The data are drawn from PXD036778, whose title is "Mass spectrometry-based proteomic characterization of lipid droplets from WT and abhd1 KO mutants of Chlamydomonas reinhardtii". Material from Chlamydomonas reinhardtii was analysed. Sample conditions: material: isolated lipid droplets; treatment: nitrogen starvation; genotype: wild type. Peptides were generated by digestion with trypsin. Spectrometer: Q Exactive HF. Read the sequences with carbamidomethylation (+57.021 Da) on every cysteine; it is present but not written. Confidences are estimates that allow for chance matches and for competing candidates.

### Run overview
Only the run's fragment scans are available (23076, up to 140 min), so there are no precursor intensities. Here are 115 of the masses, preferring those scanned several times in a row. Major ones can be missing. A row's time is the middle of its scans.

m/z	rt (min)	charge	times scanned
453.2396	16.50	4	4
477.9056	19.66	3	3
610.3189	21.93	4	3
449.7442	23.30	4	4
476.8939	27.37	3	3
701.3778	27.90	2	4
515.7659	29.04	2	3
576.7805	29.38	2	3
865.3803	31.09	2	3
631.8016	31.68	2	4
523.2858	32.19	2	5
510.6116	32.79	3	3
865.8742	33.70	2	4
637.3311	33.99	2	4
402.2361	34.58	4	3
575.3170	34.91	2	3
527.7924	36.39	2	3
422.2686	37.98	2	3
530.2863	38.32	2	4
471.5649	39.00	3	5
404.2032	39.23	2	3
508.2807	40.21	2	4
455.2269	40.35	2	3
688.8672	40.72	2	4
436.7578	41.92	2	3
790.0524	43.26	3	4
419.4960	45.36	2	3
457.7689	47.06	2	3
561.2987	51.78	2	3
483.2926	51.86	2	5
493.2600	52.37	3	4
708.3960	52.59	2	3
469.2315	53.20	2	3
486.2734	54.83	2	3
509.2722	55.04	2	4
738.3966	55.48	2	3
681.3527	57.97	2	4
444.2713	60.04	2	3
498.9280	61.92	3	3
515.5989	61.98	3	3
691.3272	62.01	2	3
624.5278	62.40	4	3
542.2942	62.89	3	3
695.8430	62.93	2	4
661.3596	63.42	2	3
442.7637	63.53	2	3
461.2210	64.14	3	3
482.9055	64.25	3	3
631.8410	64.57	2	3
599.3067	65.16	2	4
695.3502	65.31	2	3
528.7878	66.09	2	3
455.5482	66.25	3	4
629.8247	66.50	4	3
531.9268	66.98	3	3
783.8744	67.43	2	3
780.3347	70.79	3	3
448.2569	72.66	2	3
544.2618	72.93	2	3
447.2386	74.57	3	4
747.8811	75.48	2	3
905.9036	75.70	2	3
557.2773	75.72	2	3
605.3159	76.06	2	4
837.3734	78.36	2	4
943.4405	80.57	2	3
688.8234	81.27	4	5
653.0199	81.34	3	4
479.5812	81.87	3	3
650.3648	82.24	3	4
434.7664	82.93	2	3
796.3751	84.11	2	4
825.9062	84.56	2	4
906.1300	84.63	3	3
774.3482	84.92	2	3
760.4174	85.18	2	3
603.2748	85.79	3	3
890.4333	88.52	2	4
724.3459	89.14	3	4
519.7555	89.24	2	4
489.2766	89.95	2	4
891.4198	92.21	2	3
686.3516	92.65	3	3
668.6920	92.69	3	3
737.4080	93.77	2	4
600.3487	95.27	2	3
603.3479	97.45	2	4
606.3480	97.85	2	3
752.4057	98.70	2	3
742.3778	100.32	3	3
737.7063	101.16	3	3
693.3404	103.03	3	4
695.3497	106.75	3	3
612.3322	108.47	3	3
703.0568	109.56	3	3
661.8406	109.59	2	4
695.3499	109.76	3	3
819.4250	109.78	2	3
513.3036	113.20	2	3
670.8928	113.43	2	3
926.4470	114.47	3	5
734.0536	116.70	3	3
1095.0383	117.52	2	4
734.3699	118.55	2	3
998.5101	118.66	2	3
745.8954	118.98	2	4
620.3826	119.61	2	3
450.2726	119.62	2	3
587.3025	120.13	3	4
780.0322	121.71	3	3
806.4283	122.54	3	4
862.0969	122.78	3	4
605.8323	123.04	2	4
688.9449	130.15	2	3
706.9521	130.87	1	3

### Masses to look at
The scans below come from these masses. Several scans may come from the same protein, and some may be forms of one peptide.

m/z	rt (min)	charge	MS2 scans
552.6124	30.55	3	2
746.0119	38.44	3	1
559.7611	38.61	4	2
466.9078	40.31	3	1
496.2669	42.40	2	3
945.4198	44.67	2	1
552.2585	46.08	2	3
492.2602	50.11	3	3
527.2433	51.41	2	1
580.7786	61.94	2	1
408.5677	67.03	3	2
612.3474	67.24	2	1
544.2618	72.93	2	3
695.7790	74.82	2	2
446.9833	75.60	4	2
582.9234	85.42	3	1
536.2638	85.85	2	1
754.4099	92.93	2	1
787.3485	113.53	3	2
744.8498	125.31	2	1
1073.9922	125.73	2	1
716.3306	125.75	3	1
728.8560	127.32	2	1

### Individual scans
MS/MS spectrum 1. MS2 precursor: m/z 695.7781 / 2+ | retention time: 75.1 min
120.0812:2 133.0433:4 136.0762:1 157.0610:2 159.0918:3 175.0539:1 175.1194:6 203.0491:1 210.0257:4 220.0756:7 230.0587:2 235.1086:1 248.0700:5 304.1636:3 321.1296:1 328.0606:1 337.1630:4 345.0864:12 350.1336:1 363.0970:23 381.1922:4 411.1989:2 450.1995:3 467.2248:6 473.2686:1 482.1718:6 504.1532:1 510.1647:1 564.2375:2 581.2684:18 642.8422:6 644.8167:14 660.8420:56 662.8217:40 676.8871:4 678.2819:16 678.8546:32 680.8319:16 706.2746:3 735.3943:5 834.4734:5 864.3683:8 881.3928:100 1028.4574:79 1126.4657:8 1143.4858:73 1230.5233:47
Best hit: CSDFWNNYER
Confidence: almost certain
Protein: Glycoside hydrolase (CHLRE_03g171050v5, A0A2K3DX29)
Ion assignments: y(1)+ at 175.1194, y(2)+ at 304.1636, y(3)+ at 467.2248, y(4)+ at 581.2684, y(6)+ at 881.3928, y(7)+ at 1028.4574, y(8)+ at 1143.4858, y(9)+ at 1230.5233, b(2)+ at 248.0700, b(3)+ at 363.0970, b(4)+ at 510.1647, y(3)-NH3+ at 450.1995, y(4)-NH3+ at 564.2375, y(5)-NH3+ at 678.2819, y(6)-NH3+ at 864.3683, y(8)-NH3+ at 1126.4657, b(2)-H2O+ at 230.0587, b(3)-H2O+ at 345.0864, a(1)+ at 133.0433, a(2)+ at 220.0756, a(4)+ at 482.1718, internal SDF at 350.1336, F immonium at 120.0812, Y immonium at 136.0762, W immonium at 159.0918

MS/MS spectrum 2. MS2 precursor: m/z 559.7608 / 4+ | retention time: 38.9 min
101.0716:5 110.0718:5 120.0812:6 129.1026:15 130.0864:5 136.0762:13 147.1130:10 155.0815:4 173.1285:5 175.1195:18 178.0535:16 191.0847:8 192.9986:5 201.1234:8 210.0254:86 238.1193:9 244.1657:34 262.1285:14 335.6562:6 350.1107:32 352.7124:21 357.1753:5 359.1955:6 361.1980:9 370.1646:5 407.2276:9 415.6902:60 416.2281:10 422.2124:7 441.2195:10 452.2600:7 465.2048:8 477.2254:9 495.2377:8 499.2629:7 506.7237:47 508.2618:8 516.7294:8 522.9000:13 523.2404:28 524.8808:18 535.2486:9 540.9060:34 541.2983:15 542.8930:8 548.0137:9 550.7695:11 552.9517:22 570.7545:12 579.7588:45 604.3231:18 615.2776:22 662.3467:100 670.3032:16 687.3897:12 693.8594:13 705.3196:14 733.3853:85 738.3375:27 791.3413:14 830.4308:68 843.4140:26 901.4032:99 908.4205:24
Best hit: RGDGHFCVTQAM(ox)QQDLQTK
Confidence: highly likely
Protein: Glycosyltransferase subfamily 4-like N-terminal domain-containing protein (CHLRE_12g516550v5, A0A2K3D3T2)
Ion assignments: y(1)+ at 147.1130, y(5)+ at 604.3231, b(5)+ at 523.2404, b(6)+ at 670.3032, b(6)++ at 335.6562, b(8)++ at 465.2048, b(10)++ at 579.7588, b(11)++ at 615.2776, y(1)-H2O+ at 129.1026, y(1)-NH3+ at 130.0864, y(3)-NH3+ at 359.1955, y(7)-NH3+ at 843.4140, y(7)-NH3++ at 422.2124, y(8)-H2O++ at 495.2377, b(9)-H2O++ at 506.7237, b(10)-H2O++ at 570.7545, internal QDL at 357.1753, Q immonium at 101.0716, H immonium at 110.0718, F immonium at 120.0812

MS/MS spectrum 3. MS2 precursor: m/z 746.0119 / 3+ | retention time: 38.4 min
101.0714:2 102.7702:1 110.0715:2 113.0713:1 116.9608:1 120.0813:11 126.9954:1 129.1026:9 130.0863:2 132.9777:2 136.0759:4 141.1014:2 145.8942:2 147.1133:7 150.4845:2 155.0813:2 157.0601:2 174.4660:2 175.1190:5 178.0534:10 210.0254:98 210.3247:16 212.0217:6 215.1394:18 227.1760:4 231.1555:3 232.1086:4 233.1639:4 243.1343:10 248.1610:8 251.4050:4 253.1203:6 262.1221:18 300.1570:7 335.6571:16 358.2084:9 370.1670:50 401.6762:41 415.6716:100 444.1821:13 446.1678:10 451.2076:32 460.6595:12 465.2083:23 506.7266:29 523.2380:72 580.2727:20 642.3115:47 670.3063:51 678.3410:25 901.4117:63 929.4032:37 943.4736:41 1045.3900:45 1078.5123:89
The same neutral mass as scan 2, at another charge and at about the same time. Shared peaks include that scan's b(5)+, b(6)+, b(6)++, b(8)++ and y(1)+.
Best hit: RGDGHFCVTQAM(ox)QQDLQTK
Confidence: highly likely
Protein: Glycosyltransferase subfamily 4-like N-terminal domain-containing protein (CHLRE_12g516550v5, A0A2K3D3T2)
Ion assignments: y(1)+ at 147.1133, y(2)+ at 248.1610, y(9)+ at 1078.5123, b(5)+ at 523.2380, b(5)++ at 262.1221, b(6)+ at 670.3063, b(6)++ at 335.6571, b(7)++ at 415.6716, b(8)+ at 929.4032, b(8)++ at 465.2083, y(1)-H2O+ at 129.1026, y(1)-NH3+ at 130.0863, y(3)-H2O+ at 358.2084, b(5)-H2O++ at 253.1203, b(9)-H2O++ at 506.7266, a(6)+ at 642.3115, a(8)+ at 901.4117, Q immonium at 101.0714, H immonium at 110.0715, F immonium at 120.0813

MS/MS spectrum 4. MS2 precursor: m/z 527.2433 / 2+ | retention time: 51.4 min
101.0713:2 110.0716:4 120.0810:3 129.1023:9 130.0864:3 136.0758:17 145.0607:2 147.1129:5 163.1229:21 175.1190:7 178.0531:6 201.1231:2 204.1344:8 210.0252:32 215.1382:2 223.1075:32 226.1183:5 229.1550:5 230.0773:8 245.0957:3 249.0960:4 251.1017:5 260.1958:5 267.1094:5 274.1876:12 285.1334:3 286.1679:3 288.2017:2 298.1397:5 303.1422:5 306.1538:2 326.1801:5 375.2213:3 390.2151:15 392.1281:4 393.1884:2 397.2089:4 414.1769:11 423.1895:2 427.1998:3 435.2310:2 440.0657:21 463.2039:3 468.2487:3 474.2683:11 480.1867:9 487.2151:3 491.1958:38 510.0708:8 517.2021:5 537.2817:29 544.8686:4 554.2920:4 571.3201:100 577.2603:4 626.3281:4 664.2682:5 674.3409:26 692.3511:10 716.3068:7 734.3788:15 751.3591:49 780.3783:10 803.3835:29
Best hit: SYEHFWGK
Confidence: almost certain
Protein: Glycosyltransferase subfamily 4-like N-terminal domain-containing protein (CHLRE_12g516550v5, A0A2K3D3T2)
Ion assignments: y(1)+ at 147.1129, y(2)+ at 204.1344, y(3)+ at 390.2151, y(4)+ at 537.2817, y(5)+ at 674.3409, y(6)+ at 803.3835, b(2)+ at 251.1017, b(4)+ at 517.2021, b(5)+ at 664.2682, y(1)-H2O+ at 129.1023, y(1)-NH3+ at 130.0864, y(6)-H2O++ at 393.1884, a(2)+ at 223.1075, internal EHF at 414.1769, H immonium at 110.0716, F immonium at 120.0810, Y immonium at 136.0758

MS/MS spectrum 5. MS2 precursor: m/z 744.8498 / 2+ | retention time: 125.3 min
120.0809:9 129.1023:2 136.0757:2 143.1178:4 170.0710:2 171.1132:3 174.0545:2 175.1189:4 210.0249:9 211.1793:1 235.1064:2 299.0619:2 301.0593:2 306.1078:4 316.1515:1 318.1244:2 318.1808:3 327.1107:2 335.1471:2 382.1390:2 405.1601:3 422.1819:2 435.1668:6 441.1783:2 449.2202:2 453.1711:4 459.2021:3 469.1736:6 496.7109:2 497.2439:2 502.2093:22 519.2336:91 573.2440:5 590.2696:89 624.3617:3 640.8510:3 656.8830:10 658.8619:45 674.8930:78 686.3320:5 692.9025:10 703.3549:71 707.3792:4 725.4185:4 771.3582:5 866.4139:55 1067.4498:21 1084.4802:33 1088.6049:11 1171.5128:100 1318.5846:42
Best hit: GIFSW(diox)YLAPSCR
Confidence: highly likely
Protein: Glycoside hydrolase (CHLRE_03g171050v5, A0A2K3DX29)
Ion assignments: y(1)+ at 175.1189, y(2)+ at 335.1471, y(3)+ at 422.1819, y(4)+ at 519.2336, y(5)+ at 590.2696, y(6)+ at 703.3549, y(7)+ at 866.4139, y(8)+ at 1084.4802, y(9)+ at 1171.5128, y(10)+ at 1318.5846, b(2)+ at 171.1132, b(3)+ at 318.1808, y(2)-NH3+ at 318.1244, y(3)-NH3+ at 405.1601, y(4)-NH3+ at 502.2093, y(5)-NH3+ at 573.2440, y(6)-NH3+ at 686.3320, y(8)-NH3+ at 1067.4498, a(2)+ at 143.1178, internal FS at 235.1064, internal SW(diox) at 306.1078, internal W(diox)Y at 382.1390, internal SW(diox)Y at 469.1736, F immonium at 120.0809, Y immonium at 136.0757

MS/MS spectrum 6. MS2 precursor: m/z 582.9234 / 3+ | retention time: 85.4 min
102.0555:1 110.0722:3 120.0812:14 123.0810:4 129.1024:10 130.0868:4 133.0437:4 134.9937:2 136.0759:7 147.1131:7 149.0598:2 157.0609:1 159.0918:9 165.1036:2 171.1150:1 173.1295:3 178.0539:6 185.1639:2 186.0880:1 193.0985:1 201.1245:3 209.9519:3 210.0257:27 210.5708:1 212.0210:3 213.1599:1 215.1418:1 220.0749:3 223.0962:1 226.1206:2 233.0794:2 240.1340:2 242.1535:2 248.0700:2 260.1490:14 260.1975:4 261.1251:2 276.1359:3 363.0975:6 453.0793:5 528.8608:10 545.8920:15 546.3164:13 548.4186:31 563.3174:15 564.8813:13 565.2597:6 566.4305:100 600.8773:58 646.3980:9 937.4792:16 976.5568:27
Compared with scan 1, the neutral mass is about 356.21 Da heavier. Recurring here: scan 1's b(2)+ and b(3)+. Shifted by that mass: that scan's y(4)+ to 937.4792 (y(7)+ here).
Best hit: CSDFWNNYERDIK
Confidence: highly likely
Protein: Glycoside hydrolase (CHLRE_03g171050v5, A0A2K3DX29)
Ion assignments: y(1)+ at 147.1131, y(2)+ at 260.1975, y(7)+ at 937.4792, b(2)+ at 248.0700, b(3)+ at 363.0975, y(1)-H2O+ at 129.1024, y(1)-NH3+ at 130.0868, a(1)+ at 133.0437, a(2)+ at 220.0749, E immonium at 102.0555, F immonium at 120.0812, Y immonium at 136.0759, W immonium at 159.0918

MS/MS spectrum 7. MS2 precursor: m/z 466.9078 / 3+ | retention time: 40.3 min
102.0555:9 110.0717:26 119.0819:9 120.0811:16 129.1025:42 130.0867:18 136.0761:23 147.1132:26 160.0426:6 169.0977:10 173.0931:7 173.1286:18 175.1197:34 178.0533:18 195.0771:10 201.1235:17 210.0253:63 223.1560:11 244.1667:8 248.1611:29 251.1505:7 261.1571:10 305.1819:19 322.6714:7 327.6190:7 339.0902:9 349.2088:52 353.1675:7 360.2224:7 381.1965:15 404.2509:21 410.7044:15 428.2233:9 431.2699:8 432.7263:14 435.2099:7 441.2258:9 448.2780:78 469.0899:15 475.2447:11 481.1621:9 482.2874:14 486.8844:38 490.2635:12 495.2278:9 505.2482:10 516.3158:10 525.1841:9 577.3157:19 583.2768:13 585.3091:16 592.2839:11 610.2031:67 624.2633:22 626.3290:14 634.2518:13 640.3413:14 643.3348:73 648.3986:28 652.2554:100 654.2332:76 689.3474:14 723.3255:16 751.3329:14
Best hit: TQEAAEVTVVTTK with a sodium ion in place of a proton (+21.982 Da) (unlocalised)
Confidence: highly likely
Protein: Glycosyltransferase subfamily 4-like N-terminal domain-containing protein (CHLRE_12g516550v5, A0A2K3D3T2)
Ion assignments: y(1)+ at 147.1132, y(2)+ at 248.1611, y(3)+ at 349.2088, y(4)+ at 448.2780, y(6)+ at 648.3986, y(11)++ at 585.3091, b(6)+ at 652.2554, b(7)+ at 751.3329, y(1)-H2O+ at 129.1025, y(1)-NH3+ at 130.0867, b(6)-H2O+ at 634.2518, a(6)+ at 624.2633, a(7)+ at 723.3255, E immonium at 102.0555

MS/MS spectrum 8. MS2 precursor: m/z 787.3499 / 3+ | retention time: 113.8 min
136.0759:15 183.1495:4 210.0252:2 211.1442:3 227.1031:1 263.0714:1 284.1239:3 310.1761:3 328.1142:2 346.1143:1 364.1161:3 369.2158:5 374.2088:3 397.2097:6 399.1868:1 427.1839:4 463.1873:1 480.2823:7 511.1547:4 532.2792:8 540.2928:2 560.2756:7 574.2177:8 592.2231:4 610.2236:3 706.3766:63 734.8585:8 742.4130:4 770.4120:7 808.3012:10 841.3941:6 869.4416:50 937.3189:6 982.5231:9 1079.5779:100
Best hit: ESEVM(ox)TDM(ox)YYPIYPEGLYK
Confidence: highly likely
Protein: Glycoside hydrolase (CHLRE_03g171050v5, A0A2K3DX29)
Ion assignments: y(2)+ at 310.1761, y(4)+ at 480.2823, y(6)+ at 706.3766, y(7)+ at 869.4416, y(8)+ at 982.5231, y(9)+ at 1079.5779, y(9)++ at 540.2928, b(5)+ at 592.2231, b(7)+ at 808.3012, b(3)-H2O+ at 328.1142, b(4)-H2O+ at 427.1839, b(5)-H2O+ at 574.2177, b(8)-H2O+ at 937.3189, internal PI-CO at 183.1495, internal PI at 211.1442, internal PE at 227.1031, internal DM(ox) at 263.0714, internal PEG at 284.1239, internal M(ox)TD at 364.1161, internal YPI at 374.2088, internal PEGL at 397.2097, internal SEVM(ox) at 463.1873, internal M(ox)TDM(ox) at 511.1547, internal PEGLY at 560.2756, Y immonium at 136.0759

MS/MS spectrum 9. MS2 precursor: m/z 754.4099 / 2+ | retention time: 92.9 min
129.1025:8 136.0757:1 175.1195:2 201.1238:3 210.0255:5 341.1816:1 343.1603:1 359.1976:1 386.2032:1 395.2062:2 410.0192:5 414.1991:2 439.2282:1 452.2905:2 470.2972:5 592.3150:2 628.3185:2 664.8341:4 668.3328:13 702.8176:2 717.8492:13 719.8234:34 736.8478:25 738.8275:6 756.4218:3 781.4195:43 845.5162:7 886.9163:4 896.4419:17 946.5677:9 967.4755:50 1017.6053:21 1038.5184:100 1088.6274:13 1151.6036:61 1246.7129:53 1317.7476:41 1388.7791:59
Best hit: DIKLAADIGSTTFR
Confidence: almost certain
Protein: Glycoside hydrolase (CHLRE_03g171050v5, A0A2K3DX29)
Ion assignments: y(1)+ at 175.1195, y(6)+ at 668.3328, y(7)+ at 781.4195, y(8)+ at 896.4419, y(9)+ at 967.4755, y(10)+ at 1038.5184, y(11)+ at 1151.6036, b(4)+ at 470.2972, b(4)-H2O+ at 452.2905, a(2)+ at 201.1238
Another precursor seems to contribute: SGITTAADGVAAGTAATASSKALLR (3+), giving y(8)+ at 845.5162, y(9)+ at 946.5677, y(10)+ at 1017.6053, y(13)+ at 1246.7129, y(14)+ at 1317.7476, y(15)+ at 1388.7791

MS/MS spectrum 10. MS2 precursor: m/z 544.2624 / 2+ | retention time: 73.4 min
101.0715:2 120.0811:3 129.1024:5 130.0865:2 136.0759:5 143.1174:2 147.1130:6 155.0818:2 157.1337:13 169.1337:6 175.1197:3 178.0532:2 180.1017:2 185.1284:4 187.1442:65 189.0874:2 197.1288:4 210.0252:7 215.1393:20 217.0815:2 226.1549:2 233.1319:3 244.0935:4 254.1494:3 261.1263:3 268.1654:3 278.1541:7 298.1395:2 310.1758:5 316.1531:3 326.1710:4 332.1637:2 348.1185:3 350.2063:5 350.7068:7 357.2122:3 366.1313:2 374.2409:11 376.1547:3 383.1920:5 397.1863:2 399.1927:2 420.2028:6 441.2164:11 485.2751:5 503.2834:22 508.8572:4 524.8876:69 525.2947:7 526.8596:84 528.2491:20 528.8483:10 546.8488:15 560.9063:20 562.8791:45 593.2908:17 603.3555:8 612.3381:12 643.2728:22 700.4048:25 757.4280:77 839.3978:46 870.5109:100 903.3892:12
Best hit: ALM(ox)IDSYMK
Confidence: highly likely
Protein: Glycoside hydrolase (CHLRE_03g171050v5, A0A2K3DX29)
Ion assignments: y(1)+ at 147.1130, y(2)+ at 278.1541, y(3)+ at 441.2164, y(4)+ at 528.2491, y(5)+ at 643.2728, y(7)+ at 903.3892, b(2)+ at 185.1284, b(3)+ at 332.1637, y(1)-H2O+ at 129.1024, y(1)-NH3+ at 130.0865, y(2)-NH3+ at 261.1263, y(7)-CH4SO+ at 839.3978, b(3)-CH4SO+ at 268.1654, a(2)+ at 157.1337, Y immonium at 136.0759

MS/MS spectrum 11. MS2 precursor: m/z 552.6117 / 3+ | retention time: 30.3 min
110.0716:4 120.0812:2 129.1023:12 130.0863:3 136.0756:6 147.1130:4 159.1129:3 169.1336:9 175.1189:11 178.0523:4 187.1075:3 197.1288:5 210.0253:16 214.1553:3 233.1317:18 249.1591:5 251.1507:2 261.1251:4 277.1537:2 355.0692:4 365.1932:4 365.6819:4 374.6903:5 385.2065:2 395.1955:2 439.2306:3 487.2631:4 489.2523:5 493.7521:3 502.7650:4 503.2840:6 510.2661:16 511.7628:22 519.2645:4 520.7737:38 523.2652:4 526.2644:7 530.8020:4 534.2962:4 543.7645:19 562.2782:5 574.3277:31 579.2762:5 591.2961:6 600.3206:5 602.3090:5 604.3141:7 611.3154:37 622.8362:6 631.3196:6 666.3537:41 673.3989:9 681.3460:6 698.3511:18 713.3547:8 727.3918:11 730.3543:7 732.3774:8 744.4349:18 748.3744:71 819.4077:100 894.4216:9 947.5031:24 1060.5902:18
Best hit: M(ox)LSTM(ox)LKAHTATYR
Confidence: almost certain
Protein: Glycoside hydrolase (CHLRE_03g171050v5, A0A2K3DX29)
Ion assignments: y(1)+ at 175.1189, y(3)+ at 439.2306, y(4)+ at 510.2661, y(5)+ at 611.3154, y(6)+ at 748.3744, y(6)++ at 374.6903, y(7)+ at 819.4077, y(8)+ at 947.5031, y(9)+ at 1060.5902, y(9)++ at 530.8020, y(10)++ at 604.3141, y(12)++ at 698.3511, b(2)+ at 261.1251, b(9)++ at 523.2652, y(6)-H2O+ at 730.3543, y(6)-H2O++ at 365.6819, y(12)-CH4SO++ at 666.3537, b(2)-CH4SO+ at 197.1288, b(4)-CH4SO+ at 385.2065, a(2)+ at 233.1317, H immonium at 110.0716, Y immonium at 136.0756

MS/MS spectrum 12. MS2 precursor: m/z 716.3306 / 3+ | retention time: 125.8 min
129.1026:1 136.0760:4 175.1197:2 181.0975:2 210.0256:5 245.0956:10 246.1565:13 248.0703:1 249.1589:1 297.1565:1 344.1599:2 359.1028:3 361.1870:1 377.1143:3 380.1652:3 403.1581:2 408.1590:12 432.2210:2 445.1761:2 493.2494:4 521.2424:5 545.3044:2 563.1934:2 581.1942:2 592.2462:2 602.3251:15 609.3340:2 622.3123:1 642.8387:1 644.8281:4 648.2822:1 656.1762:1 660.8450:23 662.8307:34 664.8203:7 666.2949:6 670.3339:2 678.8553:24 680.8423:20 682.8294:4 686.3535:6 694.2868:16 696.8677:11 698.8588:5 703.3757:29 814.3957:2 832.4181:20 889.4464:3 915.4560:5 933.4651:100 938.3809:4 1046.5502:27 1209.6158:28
Best hit: CSEFGIPM(ox)YITETGIADAR
Confidence: almost certain
Protein: Glycoside hydrolase (CHLRE_03g171050v5, A0A2K3DX29)
Ion assignments: y(1)+ at 175.1197, y(2)+ at 246.1565, y(3)+ at 361.1870, y(3)++ at 181.0975, y(4)+ at 432.2210, y(5)+ at 545.3044, y(6)+ at 602.3251, y(7)+ at 703.3757, y(8)+ at 832.4181, y(9)+ at 933.4651, y(10)+ at 1046.5502, y(11)+ at 1209.6158, b(2)+ at 248.0703, b(3)+ at 377.1143, b(6)+ at 694.2868, b(8)+ at 938.3809, y(3)-NH3+ at 344.1599, y(7)-NH3+ at 686.3535, y(9)-H2O+ at 915.4560, b(3)-H2O+ at 359.1028, b(5)-H2O+ at 563.1934, a(6)+ at 666.2949, internal PM(ox) at 245.0956, internal PM(ox)Y at 408.1590, internal IPM(ox)Y at 521.2424, Y immonium at 136.0760

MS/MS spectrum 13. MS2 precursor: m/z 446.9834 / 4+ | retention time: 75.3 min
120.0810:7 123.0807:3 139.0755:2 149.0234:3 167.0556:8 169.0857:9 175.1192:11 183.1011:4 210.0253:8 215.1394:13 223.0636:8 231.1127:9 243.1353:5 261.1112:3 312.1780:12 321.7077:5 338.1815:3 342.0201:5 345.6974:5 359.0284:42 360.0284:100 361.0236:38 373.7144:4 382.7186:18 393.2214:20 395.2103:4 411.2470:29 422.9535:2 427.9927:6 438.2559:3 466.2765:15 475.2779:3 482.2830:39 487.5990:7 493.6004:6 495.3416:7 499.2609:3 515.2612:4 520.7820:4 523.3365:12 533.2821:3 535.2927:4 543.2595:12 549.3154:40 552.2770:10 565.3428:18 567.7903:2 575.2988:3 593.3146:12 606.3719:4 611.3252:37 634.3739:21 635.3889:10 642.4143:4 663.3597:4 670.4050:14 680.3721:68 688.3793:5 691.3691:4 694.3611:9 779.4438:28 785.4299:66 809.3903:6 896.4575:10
Best hit: IEPLRGVFDM(ox)EAVHR
Confidence: highly likely
Protein: Glycoside hydrolase (CHLRE_03g171050v5, A0A2K3DX29)
Ion assignments: y(1)+ at 175.1192, y(2)+ at 312.1780, y(3)+ at 411.2470, y(4)+ at 482.2830, y(5)+ at 611.3252, b(2)+ at 243.1353, y(5)-H2O+ at 593.3146, y(6)-CH4SO+ at 694.3611, y(7)-CH4SO+ at 809.3903, a(2)+ at 215.1394, F immonium at 120.0810

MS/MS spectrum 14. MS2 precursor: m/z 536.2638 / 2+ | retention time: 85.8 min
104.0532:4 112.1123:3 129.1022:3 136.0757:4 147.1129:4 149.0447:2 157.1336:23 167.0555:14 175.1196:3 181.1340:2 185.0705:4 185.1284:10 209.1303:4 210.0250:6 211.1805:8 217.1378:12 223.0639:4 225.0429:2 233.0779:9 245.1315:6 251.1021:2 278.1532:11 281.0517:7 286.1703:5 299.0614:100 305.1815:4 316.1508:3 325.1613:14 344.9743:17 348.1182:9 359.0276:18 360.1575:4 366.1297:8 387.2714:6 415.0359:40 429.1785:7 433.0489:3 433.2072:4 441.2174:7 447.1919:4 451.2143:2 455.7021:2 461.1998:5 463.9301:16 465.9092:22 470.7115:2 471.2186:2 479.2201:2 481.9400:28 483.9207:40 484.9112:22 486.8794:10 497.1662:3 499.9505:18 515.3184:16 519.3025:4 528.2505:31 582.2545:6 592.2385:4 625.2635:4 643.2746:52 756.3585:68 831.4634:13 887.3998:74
Compared with scan 10, this peptide measures about 16.00 Da lighter. The peaks in common include scan 10's b(2)+, y(1)+, y(2)+, y(3)+, y(4)+ and y(5)+. Shifted by that mass: scan 10's y(7)+ to 887.3998.
Best hit: ALMIDSYMK
Confidence: almost certain
Protein: Glycoside hydrolase (CHLRE_03g171050v5, A0A2K3DX29)
Ion assignments: y(1)+ at 147.1129, y(2)+ at 278.1532, y(3)+ at 441.2174, y(4)+ at 528.2505, y(5)+ at 643.2746, y(6)+ at 756.3585, y(7)+ at 887.3998, b(2)+ at 185.1284, y(1)-H2O+ at 129.1022, y(5)-H2O+ at 625.2635, a(2)+ at 157.1336, internal IDS at 316.1508, internal DSY-H2O at 348.1182, internal MID at 360.1575, internal DSY at 366.1297, internal MIDS at 447.1919, internal DSYM at 497.1662, M immonium at 104.0532, Y immonium at 136.0757

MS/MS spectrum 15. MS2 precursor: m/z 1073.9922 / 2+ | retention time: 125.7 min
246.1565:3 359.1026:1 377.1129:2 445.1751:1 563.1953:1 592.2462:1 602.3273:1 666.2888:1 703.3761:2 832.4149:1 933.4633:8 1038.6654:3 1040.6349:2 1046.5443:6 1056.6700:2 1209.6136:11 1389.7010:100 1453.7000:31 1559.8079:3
Same neutral mass as scan 12, at another charge and at about the same time. Shared peaks include that scan's b(3)+, y(2)+, y(6)+, y(7)+, y(8)+, y(9)+, y(10)+ and y(11)+.
Best hit: CSEFGIPM(ox)YITETGIADAR
Confidence: almost certain
Protein: Glycoside hydrolase (CHLRE_03g171050v5, A0A2K3DX29)
Ion assignments: y(2)+ at 246.1565, y(6)+ at 602.3273, y(7)+ at 703.3761, y(8)+ at 832.4149, y(9)+ at 933.4633, y(10)+ at 1046.5443, y(11)+ at 1209.6136, y(13)+ at 1453.7000, b(3)+ at 377.1129, y(13)-CH4SO+ at 1389.7010, y(15)-CH4SO+ at 1559.8079, b(3)-H2O+ at 359.1026, b(5)-H2O+ at 563.1953

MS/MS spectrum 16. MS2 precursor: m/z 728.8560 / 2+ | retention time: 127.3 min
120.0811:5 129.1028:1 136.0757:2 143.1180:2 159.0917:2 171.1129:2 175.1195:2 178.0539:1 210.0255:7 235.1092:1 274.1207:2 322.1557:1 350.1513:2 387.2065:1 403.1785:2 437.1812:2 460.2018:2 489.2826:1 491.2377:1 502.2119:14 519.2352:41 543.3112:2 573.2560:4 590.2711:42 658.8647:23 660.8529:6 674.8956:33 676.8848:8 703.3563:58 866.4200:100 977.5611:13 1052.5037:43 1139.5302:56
Against scan 5, the neutral mass is about 31.99 Da lighter. Recurring here: that scan's b(2)+, y(1)+, y(4)+, y(5)+, y(6)+ and y(7)+. Moved by the same mass: that scan's y(8)+ to 1052.5037, y(9)+ to 1139.5302.
Best hit: GIFSWYLAPSCR
Confidence: almost certain
Protein: Glycoside hydrolase (CHLRE_03g171050v5, A0A2K3DX29)
Ion assignments: y(1)+ at 175.1195, y(4)+ at 519.2352, y(5)+ at 590.2711, y(6)+ at 703.3563, y(7)+ at 866.4200, y(8)+ at 1052.5037, y(9)+ at 1139.5302, b(2)+ at 171.1129, y(4)-NH3+ at 502.2119, b(4)-H2O+ at 387.2065, a(2)+ at 143.1180, internal FS at 235.1092, internal SW at 274.1207, internal WY-CO at 322.1557, internal WY at 350.1513, internal SWY at 437.1812, F immonium at 120.0811, Y immonium at 136.0757, W immonium at 159.0917

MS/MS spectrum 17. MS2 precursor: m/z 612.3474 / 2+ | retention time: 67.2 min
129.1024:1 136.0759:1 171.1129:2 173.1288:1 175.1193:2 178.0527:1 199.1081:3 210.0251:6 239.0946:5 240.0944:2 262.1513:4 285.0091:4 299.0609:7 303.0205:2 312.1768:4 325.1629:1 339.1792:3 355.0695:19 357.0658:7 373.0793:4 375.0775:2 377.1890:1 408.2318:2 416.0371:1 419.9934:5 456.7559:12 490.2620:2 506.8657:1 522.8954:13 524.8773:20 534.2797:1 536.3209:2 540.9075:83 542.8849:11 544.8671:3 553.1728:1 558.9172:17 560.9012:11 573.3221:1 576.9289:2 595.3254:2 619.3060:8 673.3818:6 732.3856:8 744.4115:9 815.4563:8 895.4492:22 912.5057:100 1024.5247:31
Best hit: TPLPAAHTLFR
Confidence: almost certain
Protein: Glycosyltransferase subfamily 4-like N-terminal domain-containing protein (CHLRE_12g516550v5, A0A2K3D3T2)
Ion assignments: y(1)+ at 175.1193, y(4)+ at 536.3209, y(5)+ at 673.3818, y(6)+ at 744.4115, y(7)+ at 815.4563, y(7)++ at 408.2318, y(8)+ at 912.5057, y(8)++ at 456.7559, b(2)+ at 199.1081, a(2)+ at 171.1129

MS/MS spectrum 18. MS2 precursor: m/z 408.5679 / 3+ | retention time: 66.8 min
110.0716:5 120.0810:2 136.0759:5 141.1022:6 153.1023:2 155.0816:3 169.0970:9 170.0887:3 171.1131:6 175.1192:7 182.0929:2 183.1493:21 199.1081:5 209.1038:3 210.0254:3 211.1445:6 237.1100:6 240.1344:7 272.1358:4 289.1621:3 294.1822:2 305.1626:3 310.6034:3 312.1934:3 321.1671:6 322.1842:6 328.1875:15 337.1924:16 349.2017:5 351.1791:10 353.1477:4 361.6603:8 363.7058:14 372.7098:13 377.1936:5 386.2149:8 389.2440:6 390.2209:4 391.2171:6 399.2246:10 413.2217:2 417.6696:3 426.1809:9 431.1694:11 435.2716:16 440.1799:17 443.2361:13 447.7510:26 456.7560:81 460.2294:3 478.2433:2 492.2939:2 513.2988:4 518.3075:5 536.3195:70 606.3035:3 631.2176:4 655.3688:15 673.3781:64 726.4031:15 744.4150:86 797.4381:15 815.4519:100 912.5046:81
Same neutral mass as scan 17, in a different charge state and at about the same time. Shared peaks include that scan's b(2)+, y(1)+, y(4)+, y(5)+, y(6)+, y(7)+, y(8)+ and y(8)++.
Best hit: TPLPAAHTLFR
Confidence: almost certain
Protein: Glycosyltransferase subfamily 4-like N-terminal domain-containing protein (CHLRE_12g516550v5, A0A2K3D3T2)
Ion assignments: y(1)+ at 175.1192, y(2)+ at 322.1842, y(3)+ at 435.2716, y(4)+ at 536.3195, y(5)+ at 673.3781, y(5)++ at 337.1924, y(6)+ at 744.4150, y(6)++ at 372.7098, y(7)+ at 815.4519, y(8)+ at 912.5046, y(8)++ at 456.7560, y(9)++ at 513.2988, b(2)+ at 199.1081, b(3)+ at 312.1934, y(2)-NH3+ at 305.1626, y(4)-H2O+ at 518.3075, y(5)-H2O+ at 655.3688, y(5)-H2O++ at 328.1875, y(6)-H2O+ at 726.4031, y(6)-H2O++ at 363.7058, y(7)-H2O+ at 797.4381, y(7)-H2O++ at 399.2246, y(8)-H2O++ at 447.7510, b(3)-H2O+ at 294.1822, b(8)-H2O++ at 386.2149, a(2)+ at 171.1131, internal PA-CO at 141.1022, internal PA at 169.0970, internal PL-CO at 183.1493, internal AH at 209.1038, internal PL at 211.1445, internal PAA at 240.1344, internal PAAH at 377.1936, internal PAAHT at 478.2433, H immonium at 110.0716, F immonium at 120.0810

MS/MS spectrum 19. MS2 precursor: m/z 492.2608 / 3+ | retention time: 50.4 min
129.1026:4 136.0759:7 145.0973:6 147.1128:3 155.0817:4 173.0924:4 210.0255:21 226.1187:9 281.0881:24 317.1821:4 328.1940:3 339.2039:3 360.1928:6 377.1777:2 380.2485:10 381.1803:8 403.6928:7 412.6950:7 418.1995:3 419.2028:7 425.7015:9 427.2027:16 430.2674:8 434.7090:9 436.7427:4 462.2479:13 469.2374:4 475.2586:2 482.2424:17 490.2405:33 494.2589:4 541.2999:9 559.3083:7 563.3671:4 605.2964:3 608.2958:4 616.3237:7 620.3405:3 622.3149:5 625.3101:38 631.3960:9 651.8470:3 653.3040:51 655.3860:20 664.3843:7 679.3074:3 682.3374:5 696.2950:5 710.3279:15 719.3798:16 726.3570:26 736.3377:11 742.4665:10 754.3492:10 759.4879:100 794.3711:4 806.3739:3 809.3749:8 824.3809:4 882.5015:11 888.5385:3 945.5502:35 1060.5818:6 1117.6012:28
Best hit: ATANGDGEPVRFLK
Confidence: almost certain
Protein: Glycoside hydrolase (CHLRE_03g171050v5, A0A2K3DX29)
Ion assignments: y(1)+ at 147.1128, y(4)+ at 563.3671, y(6)+ at 759.4879, y(6)++ at 380.2485, y(7)+ at 888.5385, y(8)+ at 945.5502, y(9)+ at 1060.5818, y(10)+ at 1117.6012, y(10)++ at 559.3083, y(11)++ at 616.3237, y(12)++ at 651.8470, b(2)+ at 173.0924, b(12)++ at 608.2958, y(1)-H2O+ at 129.1026, y(6)-NH3+ at 742.4665, b(2)-H2O+ at 155.0817, b(3)-H2O+ at 226.1187, a(2)+ at 145.0973

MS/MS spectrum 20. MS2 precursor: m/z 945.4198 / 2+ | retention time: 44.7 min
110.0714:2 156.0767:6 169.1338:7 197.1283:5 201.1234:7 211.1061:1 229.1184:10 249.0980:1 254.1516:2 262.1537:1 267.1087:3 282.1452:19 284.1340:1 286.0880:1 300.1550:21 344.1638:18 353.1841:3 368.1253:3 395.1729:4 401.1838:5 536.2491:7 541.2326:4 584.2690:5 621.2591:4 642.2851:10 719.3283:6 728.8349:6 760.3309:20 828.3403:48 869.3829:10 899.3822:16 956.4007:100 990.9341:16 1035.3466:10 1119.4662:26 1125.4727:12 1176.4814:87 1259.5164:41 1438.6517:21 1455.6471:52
Best hit: EVAAPVM(ox)GYGAGETEQQH
Confidence: almost certain
Protein: Glycosyltransferase subfamily 4-like N-terminal domain-containing protein (CHLRE_12g516550v5, A0A2K3D3T2)
Ion assignments: y(1)+ at 156.0767, y(2)+ at 284.1340, y(4)+ at 541.2326, y(5)+ at 642.2851, y(7)+ at 828.3403, y(8)+ at 899.3822, y(9)+ at 956.4007, y(10)+ at 1119.4662, y(11)+ at 1176.4814, y(14)++ at 760.3309, b(2)+ at 229.1184, b(3)+ at 300.1550, y(2)-NH3+ at 267.1087, y(3)-NH3+ at 395.1729, y(12)-CH4SO+ at 1259.5164, y(14)-CH4SO+ at 1455.6471, b(2)-H2O+ at 211.1061, b(3)-H2O+ at 282.1452, b(4)-H2O+ at 353.1841, a(2)+ at 201.1234, internal PV-CO at 169.1338, internal PV at 197.1283, internal PVM(ox) at 344.1638, internal M(ox)GY at 368.1253, internal PVM(ox)G at 401.1838, H immonium at 110.0714

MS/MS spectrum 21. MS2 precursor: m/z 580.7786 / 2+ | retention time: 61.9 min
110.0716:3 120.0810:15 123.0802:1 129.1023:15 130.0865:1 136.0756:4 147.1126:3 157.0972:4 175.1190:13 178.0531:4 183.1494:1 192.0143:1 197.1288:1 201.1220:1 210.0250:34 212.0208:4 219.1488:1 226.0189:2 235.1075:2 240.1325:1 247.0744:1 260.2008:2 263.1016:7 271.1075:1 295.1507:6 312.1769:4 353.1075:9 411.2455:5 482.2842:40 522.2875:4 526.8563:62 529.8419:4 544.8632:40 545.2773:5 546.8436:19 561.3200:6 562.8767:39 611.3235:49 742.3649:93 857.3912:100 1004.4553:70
Against scan 13, this peptide measures about 624.36 Da lighter. Shared peaks include scan 13's y(1)+, y(2)+, y(3)+, y(4)+ and y(5)+.
Best hit: GVFDMEAVHR
Confidence: almost certain
Protein: Glycoside hydrolase (CHLRE_03g171050v5, A0A2K3DX29)
Ion assignments: y(1)+ at 175.1190, y(2)+ at 312.1769, y(3)+ at 411.2455, y(4)+ at 482.2842, y(5)+ at 611.3235, y(6)+ at 742.3649, y(7)+ at 857.3912, y(8)+ at 1004.4553, b(2)+ at 157.0972, y(2)-NH3+ at 295.1507, a(2)+ at 129.1023, internal FD-CO at 235.1075, internal DM at 247.0744, internal FD at 263.1016, H immonium at 110.0716, F immonium at 120.0810

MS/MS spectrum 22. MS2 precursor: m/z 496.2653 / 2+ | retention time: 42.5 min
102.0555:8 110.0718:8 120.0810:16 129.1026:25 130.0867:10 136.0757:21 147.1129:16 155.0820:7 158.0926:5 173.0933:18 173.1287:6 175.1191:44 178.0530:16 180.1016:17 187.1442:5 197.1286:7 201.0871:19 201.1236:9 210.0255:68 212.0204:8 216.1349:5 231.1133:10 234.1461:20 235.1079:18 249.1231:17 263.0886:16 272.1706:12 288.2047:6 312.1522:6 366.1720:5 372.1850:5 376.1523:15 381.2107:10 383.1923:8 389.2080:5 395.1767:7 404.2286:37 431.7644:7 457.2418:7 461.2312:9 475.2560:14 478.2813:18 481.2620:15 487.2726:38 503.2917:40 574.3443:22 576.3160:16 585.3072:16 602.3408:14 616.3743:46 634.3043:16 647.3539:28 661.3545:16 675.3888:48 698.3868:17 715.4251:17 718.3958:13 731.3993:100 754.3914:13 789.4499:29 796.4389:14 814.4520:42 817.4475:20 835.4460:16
Best hit: IM(ox)DLVTAGR
Confidence: almost certain
Protein: Glycoside hydrolase (CHLRE_03g171050v5, A0A2K3DX29)
Ion assignments: y(1)+ at 175.1191, y(4)+ at 404.2286, y(5)+ at 503.2917, y(6)+ at 616.3743, y(7)+ at 731.3993, b(3)+ at 376.1523, y(1)-NH3+ at 158.0926, b(2)-CH4SO+ at 197.1286, b(3)-CH4SO+ at 312.1522

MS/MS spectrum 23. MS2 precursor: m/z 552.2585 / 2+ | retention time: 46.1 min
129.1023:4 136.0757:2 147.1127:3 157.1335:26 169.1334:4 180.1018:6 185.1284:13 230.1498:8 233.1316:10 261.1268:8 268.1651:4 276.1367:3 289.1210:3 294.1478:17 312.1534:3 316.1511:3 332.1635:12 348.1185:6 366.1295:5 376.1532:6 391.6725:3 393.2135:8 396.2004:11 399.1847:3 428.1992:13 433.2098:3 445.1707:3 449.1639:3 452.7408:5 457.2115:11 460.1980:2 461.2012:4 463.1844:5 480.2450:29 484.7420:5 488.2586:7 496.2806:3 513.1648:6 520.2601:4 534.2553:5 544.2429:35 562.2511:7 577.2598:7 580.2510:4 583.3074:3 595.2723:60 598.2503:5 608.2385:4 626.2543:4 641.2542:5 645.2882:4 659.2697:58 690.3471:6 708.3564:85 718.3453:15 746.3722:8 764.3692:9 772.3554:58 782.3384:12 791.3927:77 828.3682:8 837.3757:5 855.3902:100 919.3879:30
Relative to scan 10, the neutral mass is about 15.99 Da heavier. Shared peaks include that scan's b(2)+, b(3)+ and y(1)+. Moved by the same mass: scan 10's y(2)+ to 294.1478, y(3)+ to 457.2115, y(4)+ to 544.2429, y(5)+ to 659.2697, y(7)+ to 919.3879.
Best hit: ALM(ox)IDSYM(ox)K
Confidence: almost certain
Protein: Glycoside hydrolase (CHLRE_03g171050v5, A0A2K3DX29)
Ion assignments: y(1)+ at 147.1127, y(2)+ at 294.1478, y(3)+ at 457.2115, y(4)+ at 544.2429, y(5)+ at 659.2697, y(6)+ at 772.3554, y(7)+ at 919.3879, y(7)++ at 460.1980, b(2)+ at 185.1284, b(3)+ at 332.1635, y(1)-H2O+ at 129.1023, y(2)-CH4SO+ at 230.1498, y(2)-H2O+ at 276.1367, y(3)-CH4SO+ at 393.2135, y(4)-CH4SO+ at 480.2450, y(5)-CH4SO+ at 595.2723, y(5)-H2O+ at 641.2542, y(6)-CH4SO+ at 708.3564, y(7)-CH4SO+ at 855.3902, y(7)-CH4SO++ at 428.1992, b(3)-CH4SO+ at 268.1651, b(6)-CH4SO+ at 583.3074, b(7)-CH4SO+ at 746.3722, a(2)+ at 157.1335, precursor-CH4SO++ at 520.2601, internal IDS at 316.1511, internal DSY-H2O at 348.1185, internal DSY at 366.1295, internal M(ox)ID at 376.1532, internal M(ox)IDS at 463.1844, internal DSYM(ox) at 513.1648, Y immonium at 136.0757

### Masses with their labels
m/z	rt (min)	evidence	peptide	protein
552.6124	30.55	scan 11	M(ox)LSTM(ox)LKAHTATYR	Glycoside hydrolase (A0A2K3DX29)
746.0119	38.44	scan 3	RGDGHFCVTQAM(ox)QQDLQTK	Glycosyltransferase subfamily 4-like N-terminal domain-containing protein (A0A2K3D3T2)
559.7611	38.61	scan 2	RGDGHFCVTQAM(ox)QQDLQTK	Glycosyltransferase subfamily 4-like N-terminal domain-containing protein (A0A2K3D3T2)
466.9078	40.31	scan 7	TQEAAEVTVVTTK + a sodium ion in place of a proton (+21.982 Da) (site open)	Glycosyltransferase subfamily 4-like N-terminal domain-containing protein (A0A2K3D3T2)
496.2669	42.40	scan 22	IM(ox)DLVTAGR	Glycoside hydrolase (A0A2K3DX29)
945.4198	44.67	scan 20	EVAAPVM(ox)GYGAGETEQQH	Glycosyltransferase subfamily 4-like N-terminal domain-containing protein (A0A2K3D3T2)
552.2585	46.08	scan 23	ALM(ox)IDSYM(ox)K	Glycoside hydrolase (A0A2K3DX29)
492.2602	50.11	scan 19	ATANGDGEPVRFLK	Glycoside hydrolase (A0A2K3DX29)
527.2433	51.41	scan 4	SYEHFWGK	Glycosyltransferase subfamily 4-like N-terminal domain-containing protein (A0A2K3D3T2)
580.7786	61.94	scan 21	GVFDMEAVHR	Glycoside hydrolase (A0A2K3DX29)
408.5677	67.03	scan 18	TPLPAAHTLFR	Glycosyltransferase subfamily 4-like N-terminal domain-containing protein (A0A2K3D3T2)
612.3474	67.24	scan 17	TPLPAAHTLFR	Glycosyltransferase subfamily 4-like N-terminal domain-containing protein (A0A2K3D3T2)
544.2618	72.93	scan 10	ALM(ox)IDSYMK	Glycoside hydrolase (A0A2K3DX29)
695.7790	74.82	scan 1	CSDFWNNYER	Glycoside hydrolase (A0A2K3DX29)
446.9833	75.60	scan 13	IEPLRGVFDM(ox)EAVHR	Glycoside hydrolase (A0A2K3DX29)
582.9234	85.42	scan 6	CSDFWNNYERDIK	Glycoside hydrolase (A0A2K3DX29)
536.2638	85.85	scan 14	ALMIDSYMK	Glycoside hydrolase (A0A2K3DX29)
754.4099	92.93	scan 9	DIKLAADIGSTTFR	Glycoside hydrolase (A0A2K3DX29)
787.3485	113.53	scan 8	ESEVM(ox)TDM(ox)YYPIYPEGLYK	Glycoside hydrolase (A0A2K3DX29)
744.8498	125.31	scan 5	GIFSW(diox)YLAPSCR	Glycoside hydrolase (A0A2K3DX29)
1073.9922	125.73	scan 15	CSEFGIPM(ox)YITETGIADAR	Glycoside hydrolase (A0A2K3DX29)
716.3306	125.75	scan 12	CSEFGIPM(ox)YITETGIADAR	Glycoside hydrolase (A0A2K3DX29)
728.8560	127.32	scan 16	GIFSWYLAPSCR	Glycoside hydrolase (A0A2K3DX29)

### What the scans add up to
- Scans 1, 5, 6, 8, 9, 10, 11, 12, 13, 14, 15, 16, 19, 21, 22 and 23: 12 peptides of Glycoside hydrolase (CHLRE_03g171050v5, A0A2K3DX29). These scans cover residues 12-25, 69-92, 100-114, 199-221, 313-343, 348-366 and 371-379 of its 508 residues.
- Scans 2, 3, 4, 7, 17, 18 and 20: 5 peptides of Glycosyltransferase subfamily 4-like N-terminal domain-containing protein (CHLRE_12g516550v5, A0A2K3D3T2). These scans cover residues 64-90, 109-119, 146-158 and 375-392 of its 392 residues.